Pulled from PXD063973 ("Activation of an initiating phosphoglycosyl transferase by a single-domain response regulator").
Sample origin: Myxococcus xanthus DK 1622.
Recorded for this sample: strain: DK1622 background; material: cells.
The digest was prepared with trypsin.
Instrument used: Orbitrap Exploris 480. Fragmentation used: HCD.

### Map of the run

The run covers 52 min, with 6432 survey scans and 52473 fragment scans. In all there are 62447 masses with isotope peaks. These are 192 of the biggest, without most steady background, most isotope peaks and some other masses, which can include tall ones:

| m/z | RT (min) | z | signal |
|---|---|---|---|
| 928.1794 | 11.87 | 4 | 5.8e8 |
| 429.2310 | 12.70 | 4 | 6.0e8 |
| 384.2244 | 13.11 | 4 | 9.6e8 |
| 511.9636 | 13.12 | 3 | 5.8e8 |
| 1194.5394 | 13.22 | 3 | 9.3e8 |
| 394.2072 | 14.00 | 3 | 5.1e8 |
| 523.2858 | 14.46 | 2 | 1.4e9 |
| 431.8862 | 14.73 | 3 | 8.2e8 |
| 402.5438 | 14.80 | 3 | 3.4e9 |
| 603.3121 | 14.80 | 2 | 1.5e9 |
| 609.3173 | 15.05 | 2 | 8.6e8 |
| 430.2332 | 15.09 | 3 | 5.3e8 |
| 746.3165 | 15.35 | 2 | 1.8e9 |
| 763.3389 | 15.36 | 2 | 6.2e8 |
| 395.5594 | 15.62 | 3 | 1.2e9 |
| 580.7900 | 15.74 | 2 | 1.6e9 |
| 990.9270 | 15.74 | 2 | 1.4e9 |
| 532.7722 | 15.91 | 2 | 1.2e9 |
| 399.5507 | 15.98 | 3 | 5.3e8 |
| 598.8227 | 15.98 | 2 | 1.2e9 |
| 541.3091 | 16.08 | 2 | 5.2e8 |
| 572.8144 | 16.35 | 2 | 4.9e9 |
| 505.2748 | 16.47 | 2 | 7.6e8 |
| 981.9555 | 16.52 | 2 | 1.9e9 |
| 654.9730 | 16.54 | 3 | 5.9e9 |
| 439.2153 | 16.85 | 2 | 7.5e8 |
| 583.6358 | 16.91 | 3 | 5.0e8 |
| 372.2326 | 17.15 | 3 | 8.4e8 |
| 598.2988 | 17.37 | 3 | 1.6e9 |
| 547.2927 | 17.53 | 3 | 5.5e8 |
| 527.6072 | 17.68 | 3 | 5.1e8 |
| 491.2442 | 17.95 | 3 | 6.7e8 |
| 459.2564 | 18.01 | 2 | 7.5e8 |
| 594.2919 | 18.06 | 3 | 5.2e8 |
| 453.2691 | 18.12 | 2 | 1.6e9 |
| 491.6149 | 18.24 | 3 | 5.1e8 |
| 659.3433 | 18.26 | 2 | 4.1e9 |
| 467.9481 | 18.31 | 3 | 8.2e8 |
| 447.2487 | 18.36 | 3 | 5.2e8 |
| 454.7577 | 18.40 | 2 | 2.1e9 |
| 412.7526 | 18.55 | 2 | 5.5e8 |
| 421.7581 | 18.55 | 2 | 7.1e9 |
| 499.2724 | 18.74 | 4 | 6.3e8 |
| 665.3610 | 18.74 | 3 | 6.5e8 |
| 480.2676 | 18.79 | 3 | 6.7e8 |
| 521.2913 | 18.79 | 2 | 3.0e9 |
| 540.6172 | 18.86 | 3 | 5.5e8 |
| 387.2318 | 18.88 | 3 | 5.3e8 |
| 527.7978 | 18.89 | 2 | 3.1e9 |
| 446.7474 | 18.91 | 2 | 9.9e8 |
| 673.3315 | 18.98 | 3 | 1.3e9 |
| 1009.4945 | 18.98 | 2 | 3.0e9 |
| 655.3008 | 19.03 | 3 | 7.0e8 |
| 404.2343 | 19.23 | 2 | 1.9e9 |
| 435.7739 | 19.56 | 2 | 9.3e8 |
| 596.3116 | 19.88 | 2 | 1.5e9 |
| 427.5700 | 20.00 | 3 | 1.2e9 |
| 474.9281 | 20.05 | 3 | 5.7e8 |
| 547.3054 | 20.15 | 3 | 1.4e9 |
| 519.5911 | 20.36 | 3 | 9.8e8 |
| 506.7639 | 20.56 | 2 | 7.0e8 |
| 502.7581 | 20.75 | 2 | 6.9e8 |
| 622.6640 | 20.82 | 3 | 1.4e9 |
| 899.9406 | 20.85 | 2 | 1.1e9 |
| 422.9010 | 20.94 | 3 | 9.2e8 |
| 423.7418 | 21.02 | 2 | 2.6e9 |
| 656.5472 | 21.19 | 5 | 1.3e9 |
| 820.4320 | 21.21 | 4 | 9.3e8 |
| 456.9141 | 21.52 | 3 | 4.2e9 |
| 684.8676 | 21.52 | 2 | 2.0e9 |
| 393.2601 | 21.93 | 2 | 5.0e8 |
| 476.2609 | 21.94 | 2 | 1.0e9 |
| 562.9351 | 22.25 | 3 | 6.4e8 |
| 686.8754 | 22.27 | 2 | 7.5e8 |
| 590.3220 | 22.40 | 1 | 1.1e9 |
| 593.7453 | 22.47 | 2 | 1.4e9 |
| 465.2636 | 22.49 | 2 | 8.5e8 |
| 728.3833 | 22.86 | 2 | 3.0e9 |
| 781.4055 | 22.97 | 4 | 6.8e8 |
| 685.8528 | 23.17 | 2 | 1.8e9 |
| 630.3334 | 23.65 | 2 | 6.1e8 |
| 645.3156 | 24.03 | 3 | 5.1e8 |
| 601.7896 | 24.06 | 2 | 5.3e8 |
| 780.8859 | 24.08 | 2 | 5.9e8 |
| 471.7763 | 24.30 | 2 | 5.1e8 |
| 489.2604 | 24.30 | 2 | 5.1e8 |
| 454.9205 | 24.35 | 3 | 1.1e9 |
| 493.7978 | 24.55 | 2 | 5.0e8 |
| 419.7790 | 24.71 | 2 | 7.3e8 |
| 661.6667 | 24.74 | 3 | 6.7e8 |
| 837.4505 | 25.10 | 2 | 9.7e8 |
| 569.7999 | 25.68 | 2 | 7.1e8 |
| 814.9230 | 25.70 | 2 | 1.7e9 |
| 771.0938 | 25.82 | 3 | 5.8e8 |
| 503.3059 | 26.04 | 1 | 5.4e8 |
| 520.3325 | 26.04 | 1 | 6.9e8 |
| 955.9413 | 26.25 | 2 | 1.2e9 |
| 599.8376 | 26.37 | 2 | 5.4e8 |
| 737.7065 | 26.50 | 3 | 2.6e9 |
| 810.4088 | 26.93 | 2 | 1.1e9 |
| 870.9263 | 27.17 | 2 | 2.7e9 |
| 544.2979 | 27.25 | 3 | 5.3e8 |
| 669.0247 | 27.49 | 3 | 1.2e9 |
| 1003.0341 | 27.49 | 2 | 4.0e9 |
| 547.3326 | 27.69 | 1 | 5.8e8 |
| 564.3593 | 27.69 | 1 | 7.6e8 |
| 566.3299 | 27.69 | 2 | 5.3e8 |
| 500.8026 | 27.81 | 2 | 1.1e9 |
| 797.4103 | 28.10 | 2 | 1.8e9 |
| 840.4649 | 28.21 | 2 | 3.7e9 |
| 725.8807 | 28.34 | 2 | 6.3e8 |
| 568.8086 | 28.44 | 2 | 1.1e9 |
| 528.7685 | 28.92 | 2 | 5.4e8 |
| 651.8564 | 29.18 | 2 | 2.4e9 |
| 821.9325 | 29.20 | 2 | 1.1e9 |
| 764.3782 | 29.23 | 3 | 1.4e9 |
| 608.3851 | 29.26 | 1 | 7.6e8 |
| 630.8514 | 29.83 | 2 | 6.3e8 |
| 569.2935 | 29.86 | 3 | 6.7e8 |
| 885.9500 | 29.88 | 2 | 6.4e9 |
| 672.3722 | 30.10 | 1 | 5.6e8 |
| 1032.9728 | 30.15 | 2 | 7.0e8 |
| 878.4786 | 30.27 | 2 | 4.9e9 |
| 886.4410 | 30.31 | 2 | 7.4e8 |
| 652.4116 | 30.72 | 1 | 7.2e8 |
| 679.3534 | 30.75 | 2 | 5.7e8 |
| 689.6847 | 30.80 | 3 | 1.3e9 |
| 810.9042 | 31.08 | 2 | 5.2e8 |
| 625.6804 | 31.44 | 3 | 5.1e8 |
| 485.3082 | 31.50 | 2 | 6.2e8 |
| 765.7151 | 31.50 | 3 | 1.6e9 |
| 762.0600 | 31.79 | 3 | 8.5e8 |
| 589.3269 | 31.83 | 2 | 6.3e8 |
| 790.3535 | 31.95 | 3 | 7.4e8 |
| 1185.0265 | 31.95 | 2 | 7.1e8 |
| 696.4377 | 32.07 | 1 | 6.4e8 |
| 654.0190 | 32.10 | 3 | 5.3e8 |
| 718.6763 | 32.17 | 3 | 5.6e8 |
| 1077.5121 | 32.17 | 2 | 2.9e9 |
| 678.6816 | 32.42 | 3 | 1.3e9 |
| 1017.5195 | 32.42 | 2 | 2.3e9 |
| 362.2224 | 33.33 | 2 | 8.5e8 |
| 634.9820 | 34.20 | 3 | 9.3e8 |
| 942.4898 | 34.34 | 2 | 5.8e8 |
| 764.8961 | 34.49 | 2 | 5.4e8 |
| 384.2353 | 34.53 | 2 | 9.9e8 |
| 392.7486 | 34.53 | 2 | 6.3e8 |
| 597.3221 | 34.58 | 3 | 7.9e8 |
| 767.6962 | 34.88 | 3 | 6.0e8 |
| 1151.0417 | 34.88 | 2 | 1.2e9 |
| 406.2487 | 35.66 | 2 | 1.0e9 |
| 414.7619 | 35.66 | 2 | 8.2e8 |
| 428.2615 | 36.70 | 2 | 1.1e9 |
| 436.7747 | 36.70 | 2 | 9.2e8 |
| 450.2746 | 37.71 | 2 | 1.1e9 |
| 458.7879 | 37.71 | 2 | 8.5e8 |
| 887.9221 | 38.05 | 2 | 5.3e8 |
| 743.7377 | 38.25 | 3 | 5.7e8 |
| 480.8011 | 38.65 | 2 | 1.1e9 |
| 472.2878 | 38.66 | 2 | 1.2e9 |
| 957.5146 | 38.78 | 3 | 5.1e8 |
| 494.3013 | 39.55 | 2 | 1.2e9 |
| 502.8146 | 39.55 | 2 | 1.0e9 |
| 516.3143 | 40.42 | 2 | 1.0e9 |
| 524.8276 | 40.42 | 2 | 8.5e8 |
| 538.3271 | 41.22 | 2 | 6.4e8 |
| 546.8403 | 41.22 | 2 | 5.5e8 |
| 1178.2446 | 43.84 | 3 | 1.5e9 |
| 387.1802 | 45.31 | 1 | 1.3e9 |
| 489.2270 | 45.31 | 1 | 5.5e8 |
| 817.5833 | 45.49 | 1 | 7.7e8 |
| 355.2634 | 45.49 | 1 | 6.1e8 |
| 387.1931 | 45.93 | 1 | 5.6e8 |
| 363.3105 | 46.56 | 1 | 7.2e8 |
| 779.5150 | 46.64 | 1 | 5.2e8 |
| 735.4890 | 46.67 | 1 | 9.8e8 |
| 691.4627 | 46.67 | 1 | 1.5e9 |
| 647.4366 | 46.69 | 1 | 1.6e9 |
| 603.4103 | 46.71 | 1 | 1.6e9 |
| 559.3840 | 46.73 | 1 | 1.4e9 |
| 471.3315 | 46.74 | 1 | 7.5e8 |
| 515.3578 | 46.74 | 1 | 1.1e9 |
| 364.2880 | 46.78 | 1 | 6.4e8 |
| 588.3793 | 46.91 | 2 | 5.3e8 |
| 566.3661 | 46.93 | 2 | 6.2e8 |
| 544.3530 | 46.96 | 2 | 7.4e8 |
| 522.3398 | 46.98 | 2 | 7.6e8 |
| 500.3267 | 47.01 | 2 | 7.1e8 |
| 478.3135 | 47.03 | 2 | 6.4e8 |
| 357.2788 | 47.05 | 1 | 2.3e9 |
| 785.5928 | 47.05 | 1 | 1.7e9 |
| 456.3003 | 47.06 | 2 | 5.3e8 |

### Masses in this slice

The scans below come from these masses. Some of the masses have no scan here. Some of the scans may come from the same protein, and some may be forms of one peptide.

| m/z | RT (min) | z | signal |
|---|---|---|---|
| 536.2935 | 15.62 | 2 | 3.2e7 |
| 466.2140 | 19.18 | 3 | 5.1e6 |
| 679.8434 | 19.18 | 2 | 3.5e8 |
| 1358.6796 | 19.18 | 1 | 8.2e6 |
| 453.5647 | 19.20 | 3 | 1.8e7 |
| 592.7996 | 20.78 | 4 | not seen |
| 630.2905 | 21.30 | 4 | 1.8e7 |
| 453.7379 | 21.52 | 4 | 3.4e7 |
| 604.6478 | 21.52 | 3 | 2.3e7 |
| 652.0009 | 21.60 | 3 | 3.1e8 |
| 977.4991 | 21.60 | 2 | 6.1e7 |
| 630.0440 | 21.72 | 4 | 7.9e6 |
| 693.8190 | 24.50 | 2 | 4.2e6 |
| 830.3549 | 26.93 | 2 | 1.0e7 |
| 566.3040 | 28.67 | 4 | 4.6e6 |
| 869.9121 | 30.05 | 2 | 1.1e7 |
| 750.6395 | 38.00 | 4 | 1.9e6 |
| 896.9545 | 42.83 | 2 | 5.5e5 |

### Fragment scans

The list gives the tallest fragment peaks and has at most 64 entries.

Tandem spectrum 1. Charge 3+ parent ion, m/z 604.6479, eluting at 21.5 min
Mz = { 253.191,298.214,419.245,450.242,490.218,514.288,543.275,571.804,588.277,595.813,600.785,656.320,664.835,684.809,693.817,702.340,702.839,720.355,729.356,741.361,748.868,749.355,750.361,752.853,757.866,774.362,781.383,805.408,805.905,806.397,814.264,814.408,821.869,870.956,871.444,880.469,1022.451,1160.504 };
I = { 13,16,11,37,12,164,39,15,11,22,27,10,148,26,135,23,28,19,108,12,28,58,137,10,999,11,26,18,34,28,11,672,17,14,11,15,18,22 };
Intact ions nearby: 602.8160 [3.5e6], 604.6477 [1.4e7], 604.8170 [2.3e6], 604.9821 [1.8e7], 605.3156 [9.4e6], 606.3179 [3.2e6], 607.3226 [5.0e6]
Shortlist:
- ALIGEGEDYREYLRK (99%)
Protein: Small ribosomal subunit protein bS1 (rpsA, Q1D5U8)
Fragment ions: 514.288 (y7^2); 571.804 (y8^2); 664.835 (y10^2); 729.356 (y11^2); 757.866 (y12^2); 814.408 (y13^2); 543.275 (y13^3); 870.956 (y14^2); 298.214 (b3); 656.320 (y10-NH3^2); 720.355 (y11-H2O^2); 748.868 (y12-H2O^2); 749.355 (y12-NH3^2); 805.408 (y13-H2O^2); 805.905 (y13-H2O^2 isotope)

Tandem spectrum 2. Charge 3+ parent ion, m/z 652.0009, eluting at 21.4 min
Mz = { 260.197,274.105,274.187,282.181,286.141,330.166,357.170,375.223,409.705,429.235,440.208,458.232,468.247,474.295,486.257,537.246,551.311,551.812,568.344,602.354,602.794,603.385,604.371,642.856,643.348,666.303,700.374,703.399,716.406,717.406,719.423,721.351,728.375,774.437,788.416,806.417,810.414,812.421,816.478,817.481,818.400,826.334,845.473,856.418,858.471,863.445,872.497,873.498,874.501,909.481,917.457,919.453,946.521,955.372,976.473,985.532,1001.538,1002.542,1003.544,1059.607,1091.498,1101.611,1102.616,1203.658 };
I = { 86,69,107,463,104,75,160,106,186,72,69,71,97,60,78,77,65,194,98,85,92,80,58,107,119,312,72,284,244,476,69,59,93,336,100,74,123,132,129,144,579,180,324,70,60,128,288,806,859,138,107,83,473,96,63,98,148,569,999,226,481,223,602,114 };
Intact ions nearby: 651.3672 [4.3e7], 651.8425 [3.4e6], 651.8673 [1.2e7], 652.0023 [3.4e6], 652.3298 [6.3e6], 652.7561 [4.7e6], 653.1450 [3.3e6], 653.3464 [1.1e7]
Shortlist:
- VENPRDVVQEAQDVEVK (90%)
Protein: Small ribosomal subunit protein bS1 (rpsA, Q1D5U8)
Fragment ions: 375.223 (y3); 474.295 (y4); 788.416 (y7); 917.457 (y8); 806.417 (y14^2); 863.445 (y15^2); 440.208 (b4); 810.414 (b7); 909.481 (b8); 919.453 (y16-NH3^2)
Probable co-eluting peptide: VTVEGVNTNIVR, 2+, precursor 650.87. Ions: 274.187 (y2); 429.235 (b4); 486.257 (b5); 716.406 (y6); 872.497 (y8); 1001.538 (y9)

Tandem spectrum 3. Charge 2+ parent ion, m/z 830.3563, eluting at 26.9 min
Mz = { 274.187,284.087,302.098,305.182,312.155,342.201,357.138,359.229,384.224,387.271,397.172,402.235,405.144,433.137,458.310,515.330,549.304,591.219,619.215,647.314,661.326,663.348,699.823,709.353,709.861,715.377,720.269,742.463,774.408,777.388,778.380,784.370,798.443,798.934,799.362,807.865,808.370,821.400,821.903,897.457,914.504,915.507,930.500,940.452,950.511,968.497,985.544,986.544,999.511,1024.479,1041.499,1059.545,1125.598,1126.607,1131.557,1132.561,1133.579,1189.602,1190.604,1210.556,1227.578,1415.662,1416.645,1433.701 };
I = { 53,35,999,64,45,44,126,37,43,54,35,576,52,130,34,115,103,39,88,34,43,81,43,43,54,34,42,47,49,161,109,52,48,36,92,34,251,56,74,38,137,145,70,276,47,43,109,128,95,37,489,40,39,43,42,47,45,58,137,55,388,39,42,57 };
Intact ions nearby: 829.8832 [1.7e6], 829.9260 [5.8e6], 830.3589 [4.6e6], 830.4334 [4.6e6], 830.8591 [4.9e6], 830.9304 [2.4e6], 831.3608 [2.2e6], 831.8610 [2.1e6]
Shortlist:
- DEGMWTYNNFPSAK (99%)
Protein: Dipeptidyl-peptidase (MXAN_3774, Q1D5W7)
Fragment ions: 305.182 (y3); 402.235 (y4); 549.304 (y5); 663.348 (y6); 777.388 (y7); 940.452 (y8); 1041.499 (y9); 1227.578 (y10); 302.098 (b3); 433.137 (b4); 619.215 (b5); 720.269 (b6); 384.224 (y4-H2O); 1024.479 (y9-NH3); 1210.556 (y10-NH3); 284.087 (b3-H2O); 405.144 (a4); 591.219 (a5)

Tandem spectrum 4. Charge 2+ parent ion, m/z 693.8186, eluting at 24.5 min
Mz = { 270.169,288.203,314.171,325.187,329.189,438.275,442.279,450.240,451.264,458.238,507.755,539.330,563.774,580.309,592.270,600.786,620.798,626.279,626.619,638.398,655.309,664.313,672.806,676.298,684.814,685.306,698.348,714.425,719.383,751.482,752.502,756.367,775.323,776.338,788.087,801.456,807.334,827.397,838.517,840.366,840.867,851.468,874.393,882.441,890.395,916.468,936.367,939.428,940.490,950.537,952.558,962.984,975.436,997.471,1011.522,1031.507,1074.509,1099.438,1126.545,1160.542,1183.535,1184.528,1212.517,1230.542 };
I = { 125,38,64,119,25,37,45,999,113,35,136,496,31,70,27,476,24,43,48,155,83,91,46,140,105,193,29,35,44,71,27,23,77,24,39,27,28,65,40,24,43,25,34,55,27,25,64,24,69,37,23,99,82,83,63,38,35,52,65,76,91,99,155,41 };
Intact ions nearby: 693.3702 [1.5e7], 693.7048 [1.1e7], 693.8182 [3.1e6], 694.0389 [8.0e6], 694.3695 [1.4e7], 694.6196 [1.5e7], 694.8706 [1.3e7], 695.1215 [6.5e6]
Shortlist:
- GEGEDYREYLR (99%)
Protein: Small ribosomal subunit protein bS1 (rpsA, Q1D5U8)
Fragment ions: 288.203 (y2); 451.264 (y3); 580.309 (y4); 450.240 (y6^2); 507.755 (y7^2); 600.786 (y9^2); 807.334 (b7); 936.367 (b8); 1099.438 (b9); 1212.517 (b10); 719.383 (y5-NH3); 882.441 (y6-NH3); 997.471 (y7-NH3); 1183.535 (y9-NH3); 592.270 (y9-NH3^2); 1184.528 (a10); 684.814 (prec-H2O^2); 685.306 (prec-NH3^2)

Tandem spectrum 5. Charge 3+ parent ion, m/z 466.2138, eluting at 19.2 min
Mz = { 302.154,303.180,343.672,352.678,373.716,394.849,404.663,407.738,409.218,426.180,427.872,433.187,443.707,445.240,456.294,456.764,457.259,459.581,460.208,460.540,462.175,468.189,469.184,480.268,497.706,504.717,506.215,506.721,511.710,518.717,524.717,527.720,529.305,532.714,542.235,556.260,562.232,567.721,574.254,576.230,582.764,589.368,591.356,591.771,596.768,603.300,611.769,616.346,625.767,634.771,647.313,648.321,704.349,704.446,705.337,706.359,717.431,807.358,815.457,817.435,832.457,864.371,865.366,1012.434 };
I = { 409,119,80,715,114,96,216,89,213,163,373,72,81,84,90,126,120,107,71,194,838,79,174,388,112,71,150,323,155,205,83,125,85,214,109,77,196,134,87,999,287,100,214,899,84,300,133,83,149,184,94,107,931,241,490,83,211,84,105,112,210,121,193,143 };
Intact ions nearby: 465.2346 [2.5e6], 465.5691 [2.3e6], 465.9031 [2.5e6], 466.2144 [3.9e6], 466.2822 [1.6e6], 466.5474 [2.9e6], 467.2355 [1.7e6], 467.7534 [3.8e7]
Shortlist:
- DVVQEAQDVEVK with a calcium ion in place of two protons (+37.947 Da) (unlocalised) (30%)
- other (70%)
Protein: Small ribosomal subunit protein bS1 (rpsA, Q1D5U8), if the peptide is right
Fragment ions: 542.235 (y9^2); 591.771 (y10^2); 394.849 (y10^3); 427.872 (y11^3); 457.259 (y4-NH3); 582.764 (y10-H2O^2); 460.208 (prec-H2O^3); 460.540 (prec-NH3^3)

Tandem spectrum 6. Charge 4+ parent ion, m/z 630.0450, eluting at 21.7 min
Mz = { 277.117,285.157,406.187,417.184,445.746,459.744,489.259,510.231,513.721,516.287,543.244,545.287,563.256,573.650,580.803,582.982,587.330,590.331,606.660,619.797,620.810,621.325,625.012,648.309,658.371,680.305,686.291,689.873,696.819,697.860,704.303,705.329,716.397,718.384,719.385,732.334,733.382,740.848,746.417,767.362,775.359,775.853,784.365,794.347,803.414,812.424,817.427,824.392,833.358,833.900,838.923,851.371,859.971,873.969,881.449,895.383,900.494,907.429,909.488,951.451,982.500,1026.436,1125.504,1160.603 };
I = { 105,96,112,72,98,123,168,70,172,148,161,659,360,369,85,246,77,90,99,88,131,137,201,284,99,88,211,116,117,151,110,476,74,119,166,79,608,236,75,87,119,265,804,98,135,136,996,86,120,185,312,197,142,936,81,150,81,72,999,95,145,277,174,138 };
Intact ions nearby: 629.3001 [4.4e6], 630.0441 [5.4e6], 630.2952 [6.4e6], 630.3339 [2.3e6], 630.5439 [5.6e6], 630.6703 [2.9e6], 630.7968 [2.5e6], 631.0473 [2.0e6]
Shortlist:
- LAGGC[Carbamidomethyl]SASFVSANGLVMTNHHC[Carbamidomethyl]AR (99%)
Protein: Dipeptidyl-peptidase (MXAN_3774, Q1D5W7)
Fragment ions: 406.187 (y3); 543.244 (y4); 680.305 (y5); 794.347 (y6); 1026.436 (y8); 513.721 (y8^2); 1125.504 (y9); 563.256 (y9^2); 619.797 (y10^2); 648.309 (y11^2); 705.329 (y12^2); 740.848 (y13^2); 784.365 (y14^2); 833.900 (y15^2); 907.429 (y16^2); 704.303 (b8); 851.371 (b9); 696.819 (y12-NH3^2); 732.334 (y13-NH3^2); 775.359 (y14-H2O^2); 775.853 (y14-NH3^2); 686.291 (b8-H2O); 833.358 (b9-H2O); 285.157 (internal NGL)

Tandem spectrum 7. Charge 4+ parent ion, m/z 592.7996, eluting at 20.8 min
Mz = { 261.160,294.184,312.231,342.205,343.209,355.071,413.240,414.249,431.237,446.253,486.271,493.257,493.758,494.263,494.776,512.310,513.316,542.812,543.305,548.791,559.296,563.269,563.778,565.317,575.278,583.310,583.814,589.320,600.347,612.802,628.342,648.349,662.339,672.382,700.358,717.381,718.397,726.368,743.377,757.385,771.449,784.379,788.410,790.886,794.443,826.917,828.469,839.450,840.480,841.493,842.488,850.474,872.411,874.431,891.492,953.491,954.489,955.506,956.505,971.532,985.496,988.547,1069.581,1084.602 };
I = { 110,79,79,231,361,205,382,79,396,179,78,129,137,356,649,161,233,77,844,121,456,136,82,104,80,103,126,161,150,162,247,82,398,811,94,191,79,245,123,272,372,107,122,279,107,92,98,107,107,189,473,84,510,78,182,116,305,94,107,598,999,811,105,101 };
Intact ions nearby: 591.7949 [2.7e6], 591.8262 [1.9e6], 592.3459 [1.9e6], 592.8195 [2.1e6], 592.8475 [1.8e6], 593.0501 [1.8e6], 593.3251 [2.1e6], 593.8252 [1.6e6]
Shortlist:
- EERVENPRDVVQEAQDVEVK (90%)
Protein: Small ribosomal subunit protein bS1 (rpsA, Q1D5U8)
Fragment ions: 589.320 (y5); 717.381 (y6); 788.410 (y7); 563.269 (b9^2); 612.802 (b10^2); 662.339 (b11^2); 726.368 (b12^2); 790.886 (b13^2); 700.358 (y6-NH3)

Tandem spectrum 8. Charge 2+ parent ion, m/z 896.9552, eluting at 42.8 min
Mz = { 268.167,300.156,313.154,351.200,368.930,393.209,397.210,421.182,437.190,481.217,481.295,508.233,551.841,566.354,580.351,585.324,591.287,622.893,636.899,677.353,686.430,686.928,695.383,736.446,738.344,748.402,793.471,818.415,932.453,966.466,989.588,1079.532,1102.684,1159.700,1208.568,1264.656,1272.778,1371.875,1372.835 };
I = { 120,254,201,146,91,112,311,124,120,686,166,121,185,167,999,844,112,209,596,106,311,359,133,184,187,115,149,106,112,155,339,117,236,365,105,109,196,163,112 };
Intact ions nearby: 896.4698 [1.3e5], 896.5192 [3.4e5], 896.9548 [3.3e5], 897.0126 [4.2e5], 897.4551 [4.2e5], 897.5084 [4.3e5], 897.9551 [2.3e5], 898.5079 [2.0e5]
Shortlist:
- VTDFGAFVEIEPGIEGL (90%)
Protein: Small ribosomal subunit protein bS1 (rpsA, Q1D5U8)
Fragment ions: 585.324 (y6); 591.287 (b6); 738.344 (b7); 966.466 (b9); 1079.532 (b10); 1208.568 (b11); 300.156 (y3-H2O)

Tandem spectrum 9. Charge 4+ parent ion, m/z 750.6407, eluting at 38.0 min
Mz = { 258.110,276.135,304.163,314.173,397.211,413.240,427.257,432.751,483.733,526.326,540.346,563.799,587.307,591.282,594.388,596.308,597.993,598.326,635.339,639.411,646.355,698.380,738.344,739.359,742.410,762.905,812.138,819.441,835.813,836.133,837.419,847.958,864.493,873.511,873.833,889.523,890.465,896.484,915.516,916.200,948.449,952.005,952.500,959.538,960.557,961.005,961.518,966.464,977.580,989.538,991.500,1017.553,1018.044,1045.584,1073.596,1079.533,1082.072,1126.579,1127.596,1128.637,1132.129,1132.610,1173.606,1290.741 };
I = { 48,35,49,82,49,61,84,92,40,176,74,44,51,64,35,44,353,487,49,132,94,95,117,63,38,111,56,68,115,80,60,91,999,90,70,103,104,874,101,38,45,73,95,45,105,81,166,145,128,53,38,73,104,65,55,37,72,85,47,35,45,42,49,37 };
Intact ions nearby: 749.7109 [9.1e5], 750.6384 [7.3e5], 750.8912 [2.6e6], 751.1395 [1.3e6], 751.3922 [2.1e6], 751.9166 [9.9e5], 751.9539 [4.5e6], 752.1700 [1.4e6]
Against scan 8, the neutral mass is about 1206.64 Da heavier. Shared peaks include scan 8's b6, b7, b9 and b10.
Shortlist:
- VTDFGAFVEIEPGIEGLVHVSELKEER (99%)
Protein: Small ribosomal subunit protein bS1 (rpsA, Q1D5U8)
Fragment ions: 304.163 (y2); 890.465 (y7); 989.538 (y8); 1126.579 (y9); 563.799 (y9^2); 698.380 (y12^2); 762.905 (y13^2); 819.441 (y14^2); 847.958 (y15^2); 896.484 (y16^2); 597.993 (y16^3); 961.005 (y17^2); 1017.553 (y18^2); 1082.072 (y19^2); 591.282 (b6); 738.344 (b7); 837.419 (b8); 966.464 (b9); 1079.533 (b10); 952.005 (y17-H2O^2); 952.500 (y17-NH3^2); 948.449 (b9-H2O); 276.135 (internal FGA); 397.211 (internal IEPG); 413.240 (internal IEGL); 598.326 (y16^3 isotope)

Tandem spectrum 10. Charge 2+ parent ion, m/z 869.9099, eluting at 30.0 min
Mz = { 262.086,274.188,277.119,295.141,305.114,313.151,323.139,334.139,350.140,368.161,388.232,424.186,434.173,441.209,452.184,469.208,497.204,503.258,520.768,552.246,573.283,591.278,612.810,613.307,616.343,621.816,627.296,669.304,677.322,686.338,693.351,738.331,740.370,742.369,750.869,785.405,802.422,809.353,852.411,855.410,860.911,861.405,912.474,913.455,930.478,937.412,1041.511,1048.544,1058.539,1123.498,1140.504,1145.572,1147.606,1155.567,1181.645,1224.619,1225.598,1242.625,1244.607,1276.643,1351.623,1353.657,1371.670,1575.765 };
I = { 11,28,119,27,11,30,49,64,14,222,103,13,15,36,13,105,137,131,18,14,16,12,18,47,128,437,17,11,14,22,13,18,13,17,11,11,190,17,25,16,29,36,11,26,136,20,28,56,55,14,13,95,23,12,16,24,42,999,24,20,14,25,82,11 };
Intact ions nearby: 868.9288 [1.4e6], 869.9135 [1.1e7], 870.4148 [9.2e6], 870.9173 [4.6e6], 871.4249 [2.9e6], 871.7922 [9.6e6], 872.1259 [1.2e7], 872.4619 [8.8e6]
Shortlist:
- YGFEPSQQWLDNVR (99%)
Protein: Dipeptidyl-peptidase (MXAN_3774, Q1D5W7)
Fragment ions: 274.188 (y2); 388.232 (y3); 503.258 (y4); 616.343 (y5); 802.422 (y6); 930.478 (y7); 1058.539 (y8); 1145.572 (y9); 1242.625 (y10); 621.816 (y10^2); 1371.670 (y11); 686.338 (y11^2); 1575.765 (y13); 368.161 (b3); 497.204 (b4); 809.353 (b7); 937.412 (b8); 912.474 (y7-H2O); 913.455 (y7-NH3); 1041.511 (y8-NH3); 520.768 (y8-H2O^2); 1224.619 (y10-H2O); 1225.598 (y10-NH3); 612.810 (y10-H2O^2); 613.307 (y10-NH3^2); 1353.657 (y11-H2O); 750.869 (y12-H2O^2); 469.208 (a4); 860.911 (prec-H2O^2); 861.405 (prec-NH3^2); 277.119 (internal FE); 295.141 (internal PSQ-H2O); 313.151 (internal PSQ); 334.139 (internal GFE); 441.209 (internal PSQQ); 740.370 (internal PSQQWL)

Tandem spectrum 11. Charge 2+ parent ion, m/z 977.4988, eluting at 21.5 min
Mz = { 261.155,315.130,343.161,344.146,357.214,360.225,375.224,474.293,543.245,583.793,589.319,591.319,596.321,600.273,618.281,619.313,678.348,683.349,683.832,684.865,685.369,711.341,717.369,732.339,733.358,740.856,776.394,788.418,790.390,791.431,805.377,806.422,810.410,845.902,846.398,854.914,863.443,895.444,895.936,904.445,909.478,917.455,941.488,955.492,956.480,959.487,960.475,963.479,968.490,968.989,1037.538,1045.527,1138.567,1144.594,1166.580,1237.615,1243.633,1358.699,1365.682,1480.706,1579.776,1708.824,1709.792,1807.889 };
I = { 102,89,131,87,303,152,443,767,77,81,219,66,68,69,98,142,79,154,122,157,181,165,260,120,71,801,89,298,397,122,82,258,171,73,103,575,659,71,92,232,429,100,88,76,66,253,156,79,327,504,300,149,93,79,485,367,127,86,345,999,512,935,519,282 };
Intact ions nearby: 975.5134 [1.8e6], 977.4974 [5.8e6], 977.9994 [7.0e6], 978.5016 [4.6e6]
The same neutral mass as scan 2, at another charge and at about the same time. The peaks in common include scan 2's b7, b8, y3, y4, y7, y8, y14^2 and y15^2.
Shortlist:
- VENPRDVVQEAQDVEVK (99%)
Protein: Small ribosomal subunit protein bS1 (rpsA, Q1D5U8)
Fragment ions: 375.224 (y3); 474.293 (y4); 589.319 (y5); 717.369 (y6); 788.418 (y7); 917.455 (y8); 1045.527 (y9); 1144.594 (y10); 1358.699 (y12); 806.422 (y14^2); 863.443 (y15^2); 343.161 (b3); 596.321 (b5); 711.341 (b6); 810.410 (b7); 909.478 (b8); 1037.538 (b9); 1166.580 (b10); 583.793 (b10^2); 1237.615 (b11); 619.313 (b11^2); 1365.682 (b12); 683.349 (b12^2); 1480.706 (b13); 740.856 (b13^2); 1579.776 (b14); 790.390 (b14^2); 1708.824 (b15); 854.914 (b15^2); 1807.889 (b16); 904.445 (b16^2); 357.214 (y3-H2O); 732.339 (b13-NH3^2); 845.902 (b15-H2O^2); 846.398 (b15-NH3^2); 895.444 (b16-H2O^2); 895.936 (b16-NH3^2); 968.490 (prec-H2O^2); 968.989 (prec-NH3^2); 315.130 (internal AQD); 344.146 (internal DVE)

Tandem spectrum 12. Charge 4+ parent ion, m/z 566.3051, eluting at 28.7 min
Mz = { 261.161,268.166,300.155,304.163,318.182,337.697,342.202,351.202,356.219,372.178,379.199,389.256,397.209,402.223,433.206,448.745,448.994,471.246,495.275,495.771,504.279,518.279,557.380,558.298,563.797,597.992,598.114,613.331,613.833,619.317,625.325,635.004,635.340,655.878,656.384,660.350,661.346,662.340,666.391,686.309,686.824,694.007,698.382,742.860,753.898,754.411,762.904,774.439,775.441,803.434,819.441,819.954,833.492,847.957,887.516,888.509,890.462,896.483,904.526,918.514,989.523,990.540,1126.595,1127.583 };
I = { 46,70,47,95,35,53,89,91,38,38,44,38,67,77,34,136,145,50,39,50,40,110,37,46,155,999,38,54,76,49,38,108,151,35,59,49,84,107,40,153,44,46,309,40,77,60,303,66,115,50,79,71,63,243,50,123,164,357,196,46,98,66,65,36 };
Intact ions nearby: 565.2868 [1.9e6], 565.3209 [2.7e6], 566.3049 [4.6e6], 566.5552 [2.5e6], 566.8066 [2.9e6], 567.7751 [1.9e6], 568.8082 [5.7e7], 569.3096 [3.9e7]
Relative to scan 9, the neutral mass is about 737.34 Da lighter. Shared peaks include scan 9's y9, y9^2, y12^2, y13^2, y14^2, y15^2, y16^2 and y16^3.
Shortlist:
- VEIEPGIEGLVHVSELKEER (99%)
Protein: Small ribosomal subunit protein bS1 (rpsA, Q1D5U8)
Fragment ions: 304.163 (y2); 433.206 (y3); 337.697 (y5^2); 803.434 (y6); 402.223 (y6^2); 890.462 (y7); 989.523 (y8); 495.275 (y8^2); 1126.595 (y9); 563.797 (y9^2); 613.331 (y10^2); 698.382 (y12^2); 762.904 (y13^2); 819.441 (y14^2); 847.957 (y15^2); 896.483 (y16^2); 597.992 (y16^3); 342.202 (b3); 471.246 (b4); 625.325 (b6); 656.384 (y5-H2O); 753.898 (y13-H2O^2); 268.166 (internal PGI); 300.155 (internal GIE); 372.178 (internal EIE); 397.209 (internal IEPG); 613.833 (y10^2 isotope)

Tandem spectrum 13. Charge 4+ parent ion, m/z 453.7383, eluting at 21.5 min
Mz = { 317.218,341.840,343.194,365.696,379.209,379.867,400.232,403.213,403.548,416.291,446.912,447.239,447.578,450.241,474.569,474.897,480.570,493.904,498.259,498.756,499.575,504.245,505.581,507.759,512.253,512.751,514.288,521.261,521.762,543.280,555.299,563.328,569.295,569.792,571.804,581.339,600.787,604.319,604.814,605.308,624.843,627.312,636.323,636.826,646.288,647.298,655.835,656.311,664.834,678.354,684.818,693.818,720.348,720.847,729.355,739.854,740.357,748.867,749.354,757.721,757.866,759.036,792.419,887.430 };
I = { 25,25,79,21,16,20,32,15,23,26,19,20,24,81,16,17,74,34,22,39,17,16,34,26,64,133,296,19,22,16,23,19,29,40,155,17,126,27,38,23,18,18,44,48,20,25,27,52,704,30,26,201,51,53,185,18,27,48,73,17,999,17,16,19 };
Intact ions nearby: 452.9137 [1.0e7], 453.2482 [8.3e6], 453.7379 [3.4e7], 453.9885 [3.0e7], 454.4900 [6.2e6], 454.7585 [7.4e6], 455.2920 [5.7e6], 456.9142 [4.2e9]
The same neutral mass as scan 1, at another charge and at about the same time. The peaks in common include scan 1's y7^2, y8^2, y10^2, y11^2, y12^2 and y13^3.
Shortlist:
- ALIGEGEDYREYLRK (99%)
Protein: Small ribosomal subunit protein bS1 (rpsA, Q1D5U8)
Fragment ions: 514.288 (y7^2); 343.194 (y7^3); 571.804 (y8^2); 636.323 (y9^2); 664.834 (y10^2); 729.355 (y11^2); 757.866 (y12^2); 505.581 (y12^3); 543.280 (y13^3); 627.312 (y9-H2O^2); 655.835 (y10-H2O^2); 720.348 (y11-H2O^2); 720.847 (y11-NH3^2); 748.867 (y12-H2O^2); 749.354 (y12-NH3^2); 636.826 (y9^2 isotope)

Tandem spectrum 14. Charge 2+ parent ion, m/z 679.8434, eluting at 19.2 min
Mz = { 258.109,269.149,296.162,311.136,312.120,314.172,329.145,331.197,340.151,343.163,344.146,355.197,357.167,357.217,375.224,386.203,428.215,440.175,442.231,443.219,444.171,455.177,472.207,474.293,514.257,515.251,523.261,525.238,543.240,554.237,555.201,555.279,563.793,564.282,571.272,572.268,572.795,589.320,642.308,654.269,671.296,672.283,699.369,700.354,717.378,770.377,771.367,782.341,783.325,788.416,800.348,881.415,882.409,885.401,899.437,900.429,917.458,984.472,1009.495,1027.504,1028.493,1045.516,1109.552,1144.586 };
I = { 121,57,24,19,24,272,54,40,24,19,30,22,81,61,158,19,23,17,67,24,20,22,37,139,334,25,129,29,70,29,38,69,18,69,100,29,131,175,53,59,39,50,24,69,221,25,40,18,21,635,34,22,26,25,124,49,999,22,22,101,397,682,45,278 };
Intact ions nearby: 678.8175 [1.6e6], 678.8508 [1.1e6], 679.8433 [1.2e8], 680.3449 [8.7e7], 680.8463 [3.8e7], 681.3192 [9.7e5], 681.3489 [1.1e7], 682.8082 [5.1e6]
Relative to scan 2, this peptide measures about 595.31 Da lighter. The peaks in common include scan 2's y3, y4, y7 and y8. Moved by the same mass: that scan's b8 to 314.172 (b3 here).
Shortlist:
- DVVQEAQDVEVK (99%)
Protein: Small ribosomal subunit protein bS1 (rpsA, Q1D5U8)
Fragment ions: 375.224 (y3); 474.293 (y4); 589.320 (y5); 717.378 (y6); 788.416 (y7); 917.458 (y8); 1045.516 (y9); 523.261 (y9^2); 1144.586 (y10); 572.795 (y10^2); 314.172 (b3); 442.231 (b4); 571.272 (b5); 642.308 (b6); 885.401 (b8); 984.472 (b9); 357.217 (y3-H2O); 699.369 (y6-H2O); 700.354 (y6-NH3); 386.203 (y7-NH3^2); 900.429 (y8-NH3); 1027.504 (y9-H2O); 1028.493 (y9-NH3); 514.257 (y9-H2O^2); 563.793 (y10-H2O^2); 564.282 (y10-NH3^2); 296.162 (b3-H2O); 258.109 (internal QE); 311.136 (internal QEA-H2O); 329.145 (internal QEA); 343.163 (internal QDV); 344.146 (internal DVE); 428.215 (internal VQEA); 444.171 (internal EAQD); 472.207 (internal QDVE)

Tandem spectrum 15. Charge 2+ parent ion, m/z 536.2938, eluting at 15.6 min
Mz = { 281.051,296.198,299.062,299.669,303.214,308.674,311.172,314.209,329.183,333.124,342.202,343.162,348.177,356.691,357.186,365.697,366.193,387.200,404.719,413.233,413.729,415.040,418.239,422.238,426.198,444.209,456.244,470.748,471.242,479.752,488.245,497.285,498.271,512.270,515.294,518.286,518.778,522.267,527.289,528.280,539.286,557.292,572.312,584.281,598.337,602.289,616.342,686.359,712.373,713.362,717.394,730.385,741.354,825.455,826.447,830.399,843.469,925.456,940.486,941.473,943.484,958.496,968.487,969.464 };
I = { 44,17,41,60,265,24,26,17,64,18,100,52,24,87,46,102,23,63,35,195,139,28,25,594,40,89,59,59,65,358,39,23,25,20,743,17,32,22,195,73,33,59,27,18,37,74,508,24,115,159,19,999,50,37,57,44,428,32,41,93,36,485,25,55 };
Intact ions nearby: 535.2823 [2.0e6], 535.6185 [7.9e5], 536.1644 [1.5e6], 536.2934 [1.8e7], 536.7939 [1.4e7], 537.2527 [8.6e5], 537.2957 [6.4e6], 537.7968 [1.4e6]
Shortlist:
- IDINTPDRK (99%)
Protein: Small ribosomal subunit protein bS1 (rpsA, Q1D5U8)
Fragment ions: 303.214 (y2); 418.239 (y3); 515.294 (y4); 616.342 (y5); 308.674 (y5^2); 730.385 (y6); 365.697 (y6^2); 843.469 (y7); 422.238 (y7^2); 958.496 (y8); 479.752 (y8^2); 342.202 (b3); 456.244 (b4); 557.292 (b5); 497.285 (y4-H2O); 498.271 (y4-NH3); 598.337 (y5-H2O); 299.669 (y5-H2O^2); 712.373 (y6-H2O); 713.362 (y6-NH3); 356.691 (y6-H2O^2); 357.186 (y6-NH3^2); 825.455 (y7-H2O); 826.447 (y7-NH3); 413.233 (y7-H2O^2); 413.729 (y7-NH3^2); 940.486 (y8-H2O); 941.473 (y8-NH3); 470.748 (y8-H2O^2); 471.242 (y8-NH3^2); 539.286 (b5-H2O); 314.209 (a3); 527.289 (prec-H2O^2); 311.172 (internal INT-H2O); 329.183 (internal INT); 343.162 (internal DIN); 444.209 (internal DINT)

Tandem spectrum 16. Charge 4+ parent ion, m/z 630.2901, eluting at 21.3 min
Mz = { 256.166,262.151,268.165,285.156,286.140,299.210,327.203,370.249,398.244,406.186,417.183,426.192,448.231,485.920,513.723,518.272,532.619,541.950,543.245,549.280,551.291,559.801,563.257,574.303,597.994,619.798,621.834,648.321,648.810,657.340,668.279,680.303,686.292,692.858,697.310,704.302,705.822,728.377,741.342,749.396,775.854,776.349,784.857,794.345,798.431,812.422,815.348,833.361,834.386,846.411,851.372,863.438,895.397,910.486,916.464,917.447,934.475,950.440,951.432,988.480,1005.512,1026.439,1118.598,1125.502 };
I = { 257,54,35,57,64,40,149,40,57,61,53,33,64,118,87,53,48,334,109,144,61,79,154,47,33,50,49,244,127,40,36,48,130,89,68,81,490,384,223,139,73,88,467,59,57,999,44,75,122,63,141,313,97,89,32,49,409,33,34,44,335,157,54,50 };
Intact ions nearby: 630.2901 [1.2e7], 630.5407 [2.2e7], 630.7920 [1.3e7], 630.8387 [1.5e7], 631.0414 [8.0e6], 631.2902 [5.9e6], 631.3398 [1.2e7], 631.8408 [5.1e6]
Compared with scan 6, the neutral mass is about 0.98 Da heavier. Recurring here: that scan's y4, y5, y6, y8, y8^2, y9, y9^2 and y10^2. Shifted by that mass, divided by the ion's charge: that scan's y12^2 to 705.822, y13^2 to 741.342, y14^2 to 784.857, y15^2 to 834.386.
Shortlist:
- LAGGC[Carbamidomethyl]SASFVSAN[Deamidated]GLVMTNHHC[Carbamidomethyl]AR (95%)
Protein: Dipeptidyl-peptidase (MXAN_3774, Q1D5W7)
Fragment ions: 406.186 (y3); 543.245 (y4); 680.303 (y5); 794.345 (y6); 895.397 (y7); 1026.439 (y8); 513.723 (y8^2); 1125.502 (y9); 563.257 (y9^2); 619.798 (y10^2); 705.822 (y12^2); 741.342 (y13^2); 784.857 (y14^2); 834.386 (y15^2); 951.432 (y17^2); 704.302 (b8); 851.372 (b9); 950.440 (b10); 697.310 (y12-NH3^2); 775.854 (y14-H2O^2); 776.349 (y14-NH3^2); 686.292 (b8-H2O); 833.361 (b9-H2O); 286.140 (internal N[Deamidated]GL)

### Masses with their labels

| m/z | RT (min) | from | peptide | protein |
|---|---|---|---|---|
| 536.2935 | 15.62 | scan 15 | IDINTPDRK | rpsA |
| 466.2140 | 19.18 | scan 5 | DVVQEAQDVEVK with a calcium ion in place of two protons (+37.947 Da); the site is not settled (only a guess) | rpsA, if the peptide is right |
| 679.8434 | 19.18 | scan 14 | DVVQEAQDVEVK | rpsA |
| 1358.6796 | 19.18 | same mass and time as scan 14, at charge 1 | DVVQEAQDVEVK | rpsA |
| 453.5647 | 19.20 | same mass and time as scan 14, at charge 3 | DVVQEAQDVEVK | rpsA |
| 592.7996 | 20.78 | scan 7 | EERVENPRDVVQEAQDVEVK | rpsA |
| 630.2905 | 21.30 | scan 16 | LAGGC[Carbamidomethyl]SASFVSAN[Deamidated]GLVMTNHHC[Carbamidomethyl]AR | Dipeptidyl-peptidase (Q1D5W7) |
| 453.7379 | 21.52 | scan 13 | ALIGEGEDYREYLRK | rpsA |
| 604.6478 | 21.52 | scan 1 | ALIGEGEDYREYLRK | rpsA |
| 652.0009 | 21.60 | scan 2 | VENPRDVVQEAQDVEVK | rpsA |
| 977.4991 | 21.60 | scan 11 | VENPRDVVQEAQDVEVK | rpsA |
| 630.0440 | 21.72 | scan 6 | LAGGC[Carbamidomethyl]SASFVSANGLVMTNHHC[Carbamidomethyl]AR | Dipeptidyl-peptidase (Q1D5W7) |
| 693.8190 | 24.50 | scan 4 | GEGEDYREYLR | rpsA |
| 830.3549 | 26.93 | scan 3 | DEGMWTYNNFPSAK | Dipeptidyl-peptidase (Q1D5W7) |
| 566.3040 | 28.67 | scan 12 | VEIEPGIEGLVHVSELKEER | rpsA |
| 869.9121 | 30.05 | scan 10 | YGFEPSQQWLDNVR | Dipeptidyl-peptidase (Q1D5W7) |
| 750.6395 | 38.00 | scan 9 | VTDFGAFVEIEPGIEGLVHVSELKEER | rpsA |
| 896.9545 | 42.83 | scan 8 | VTDFGAFVEIEPGIEGL | rpsA |

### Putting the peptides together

- Scans 1, 2, 4, 7, 8, 9, 11, 12, 13, 14 and 15: 9 peptides of Small ribosomal subunit protein bS1 (rpsA, Q1D5U8). These scans cover residues 477-520, 522-530 and 537-551 of its 570 residues. Scan 5 may belong here too.
- Scans 3, 6, 10 and 16: 3 peptides of Dipeptidyl-peptidase (MXAN_3774, Q1D5W7). These scans cover residues 36-49, 54-67 and 73-96 of its 714 residues.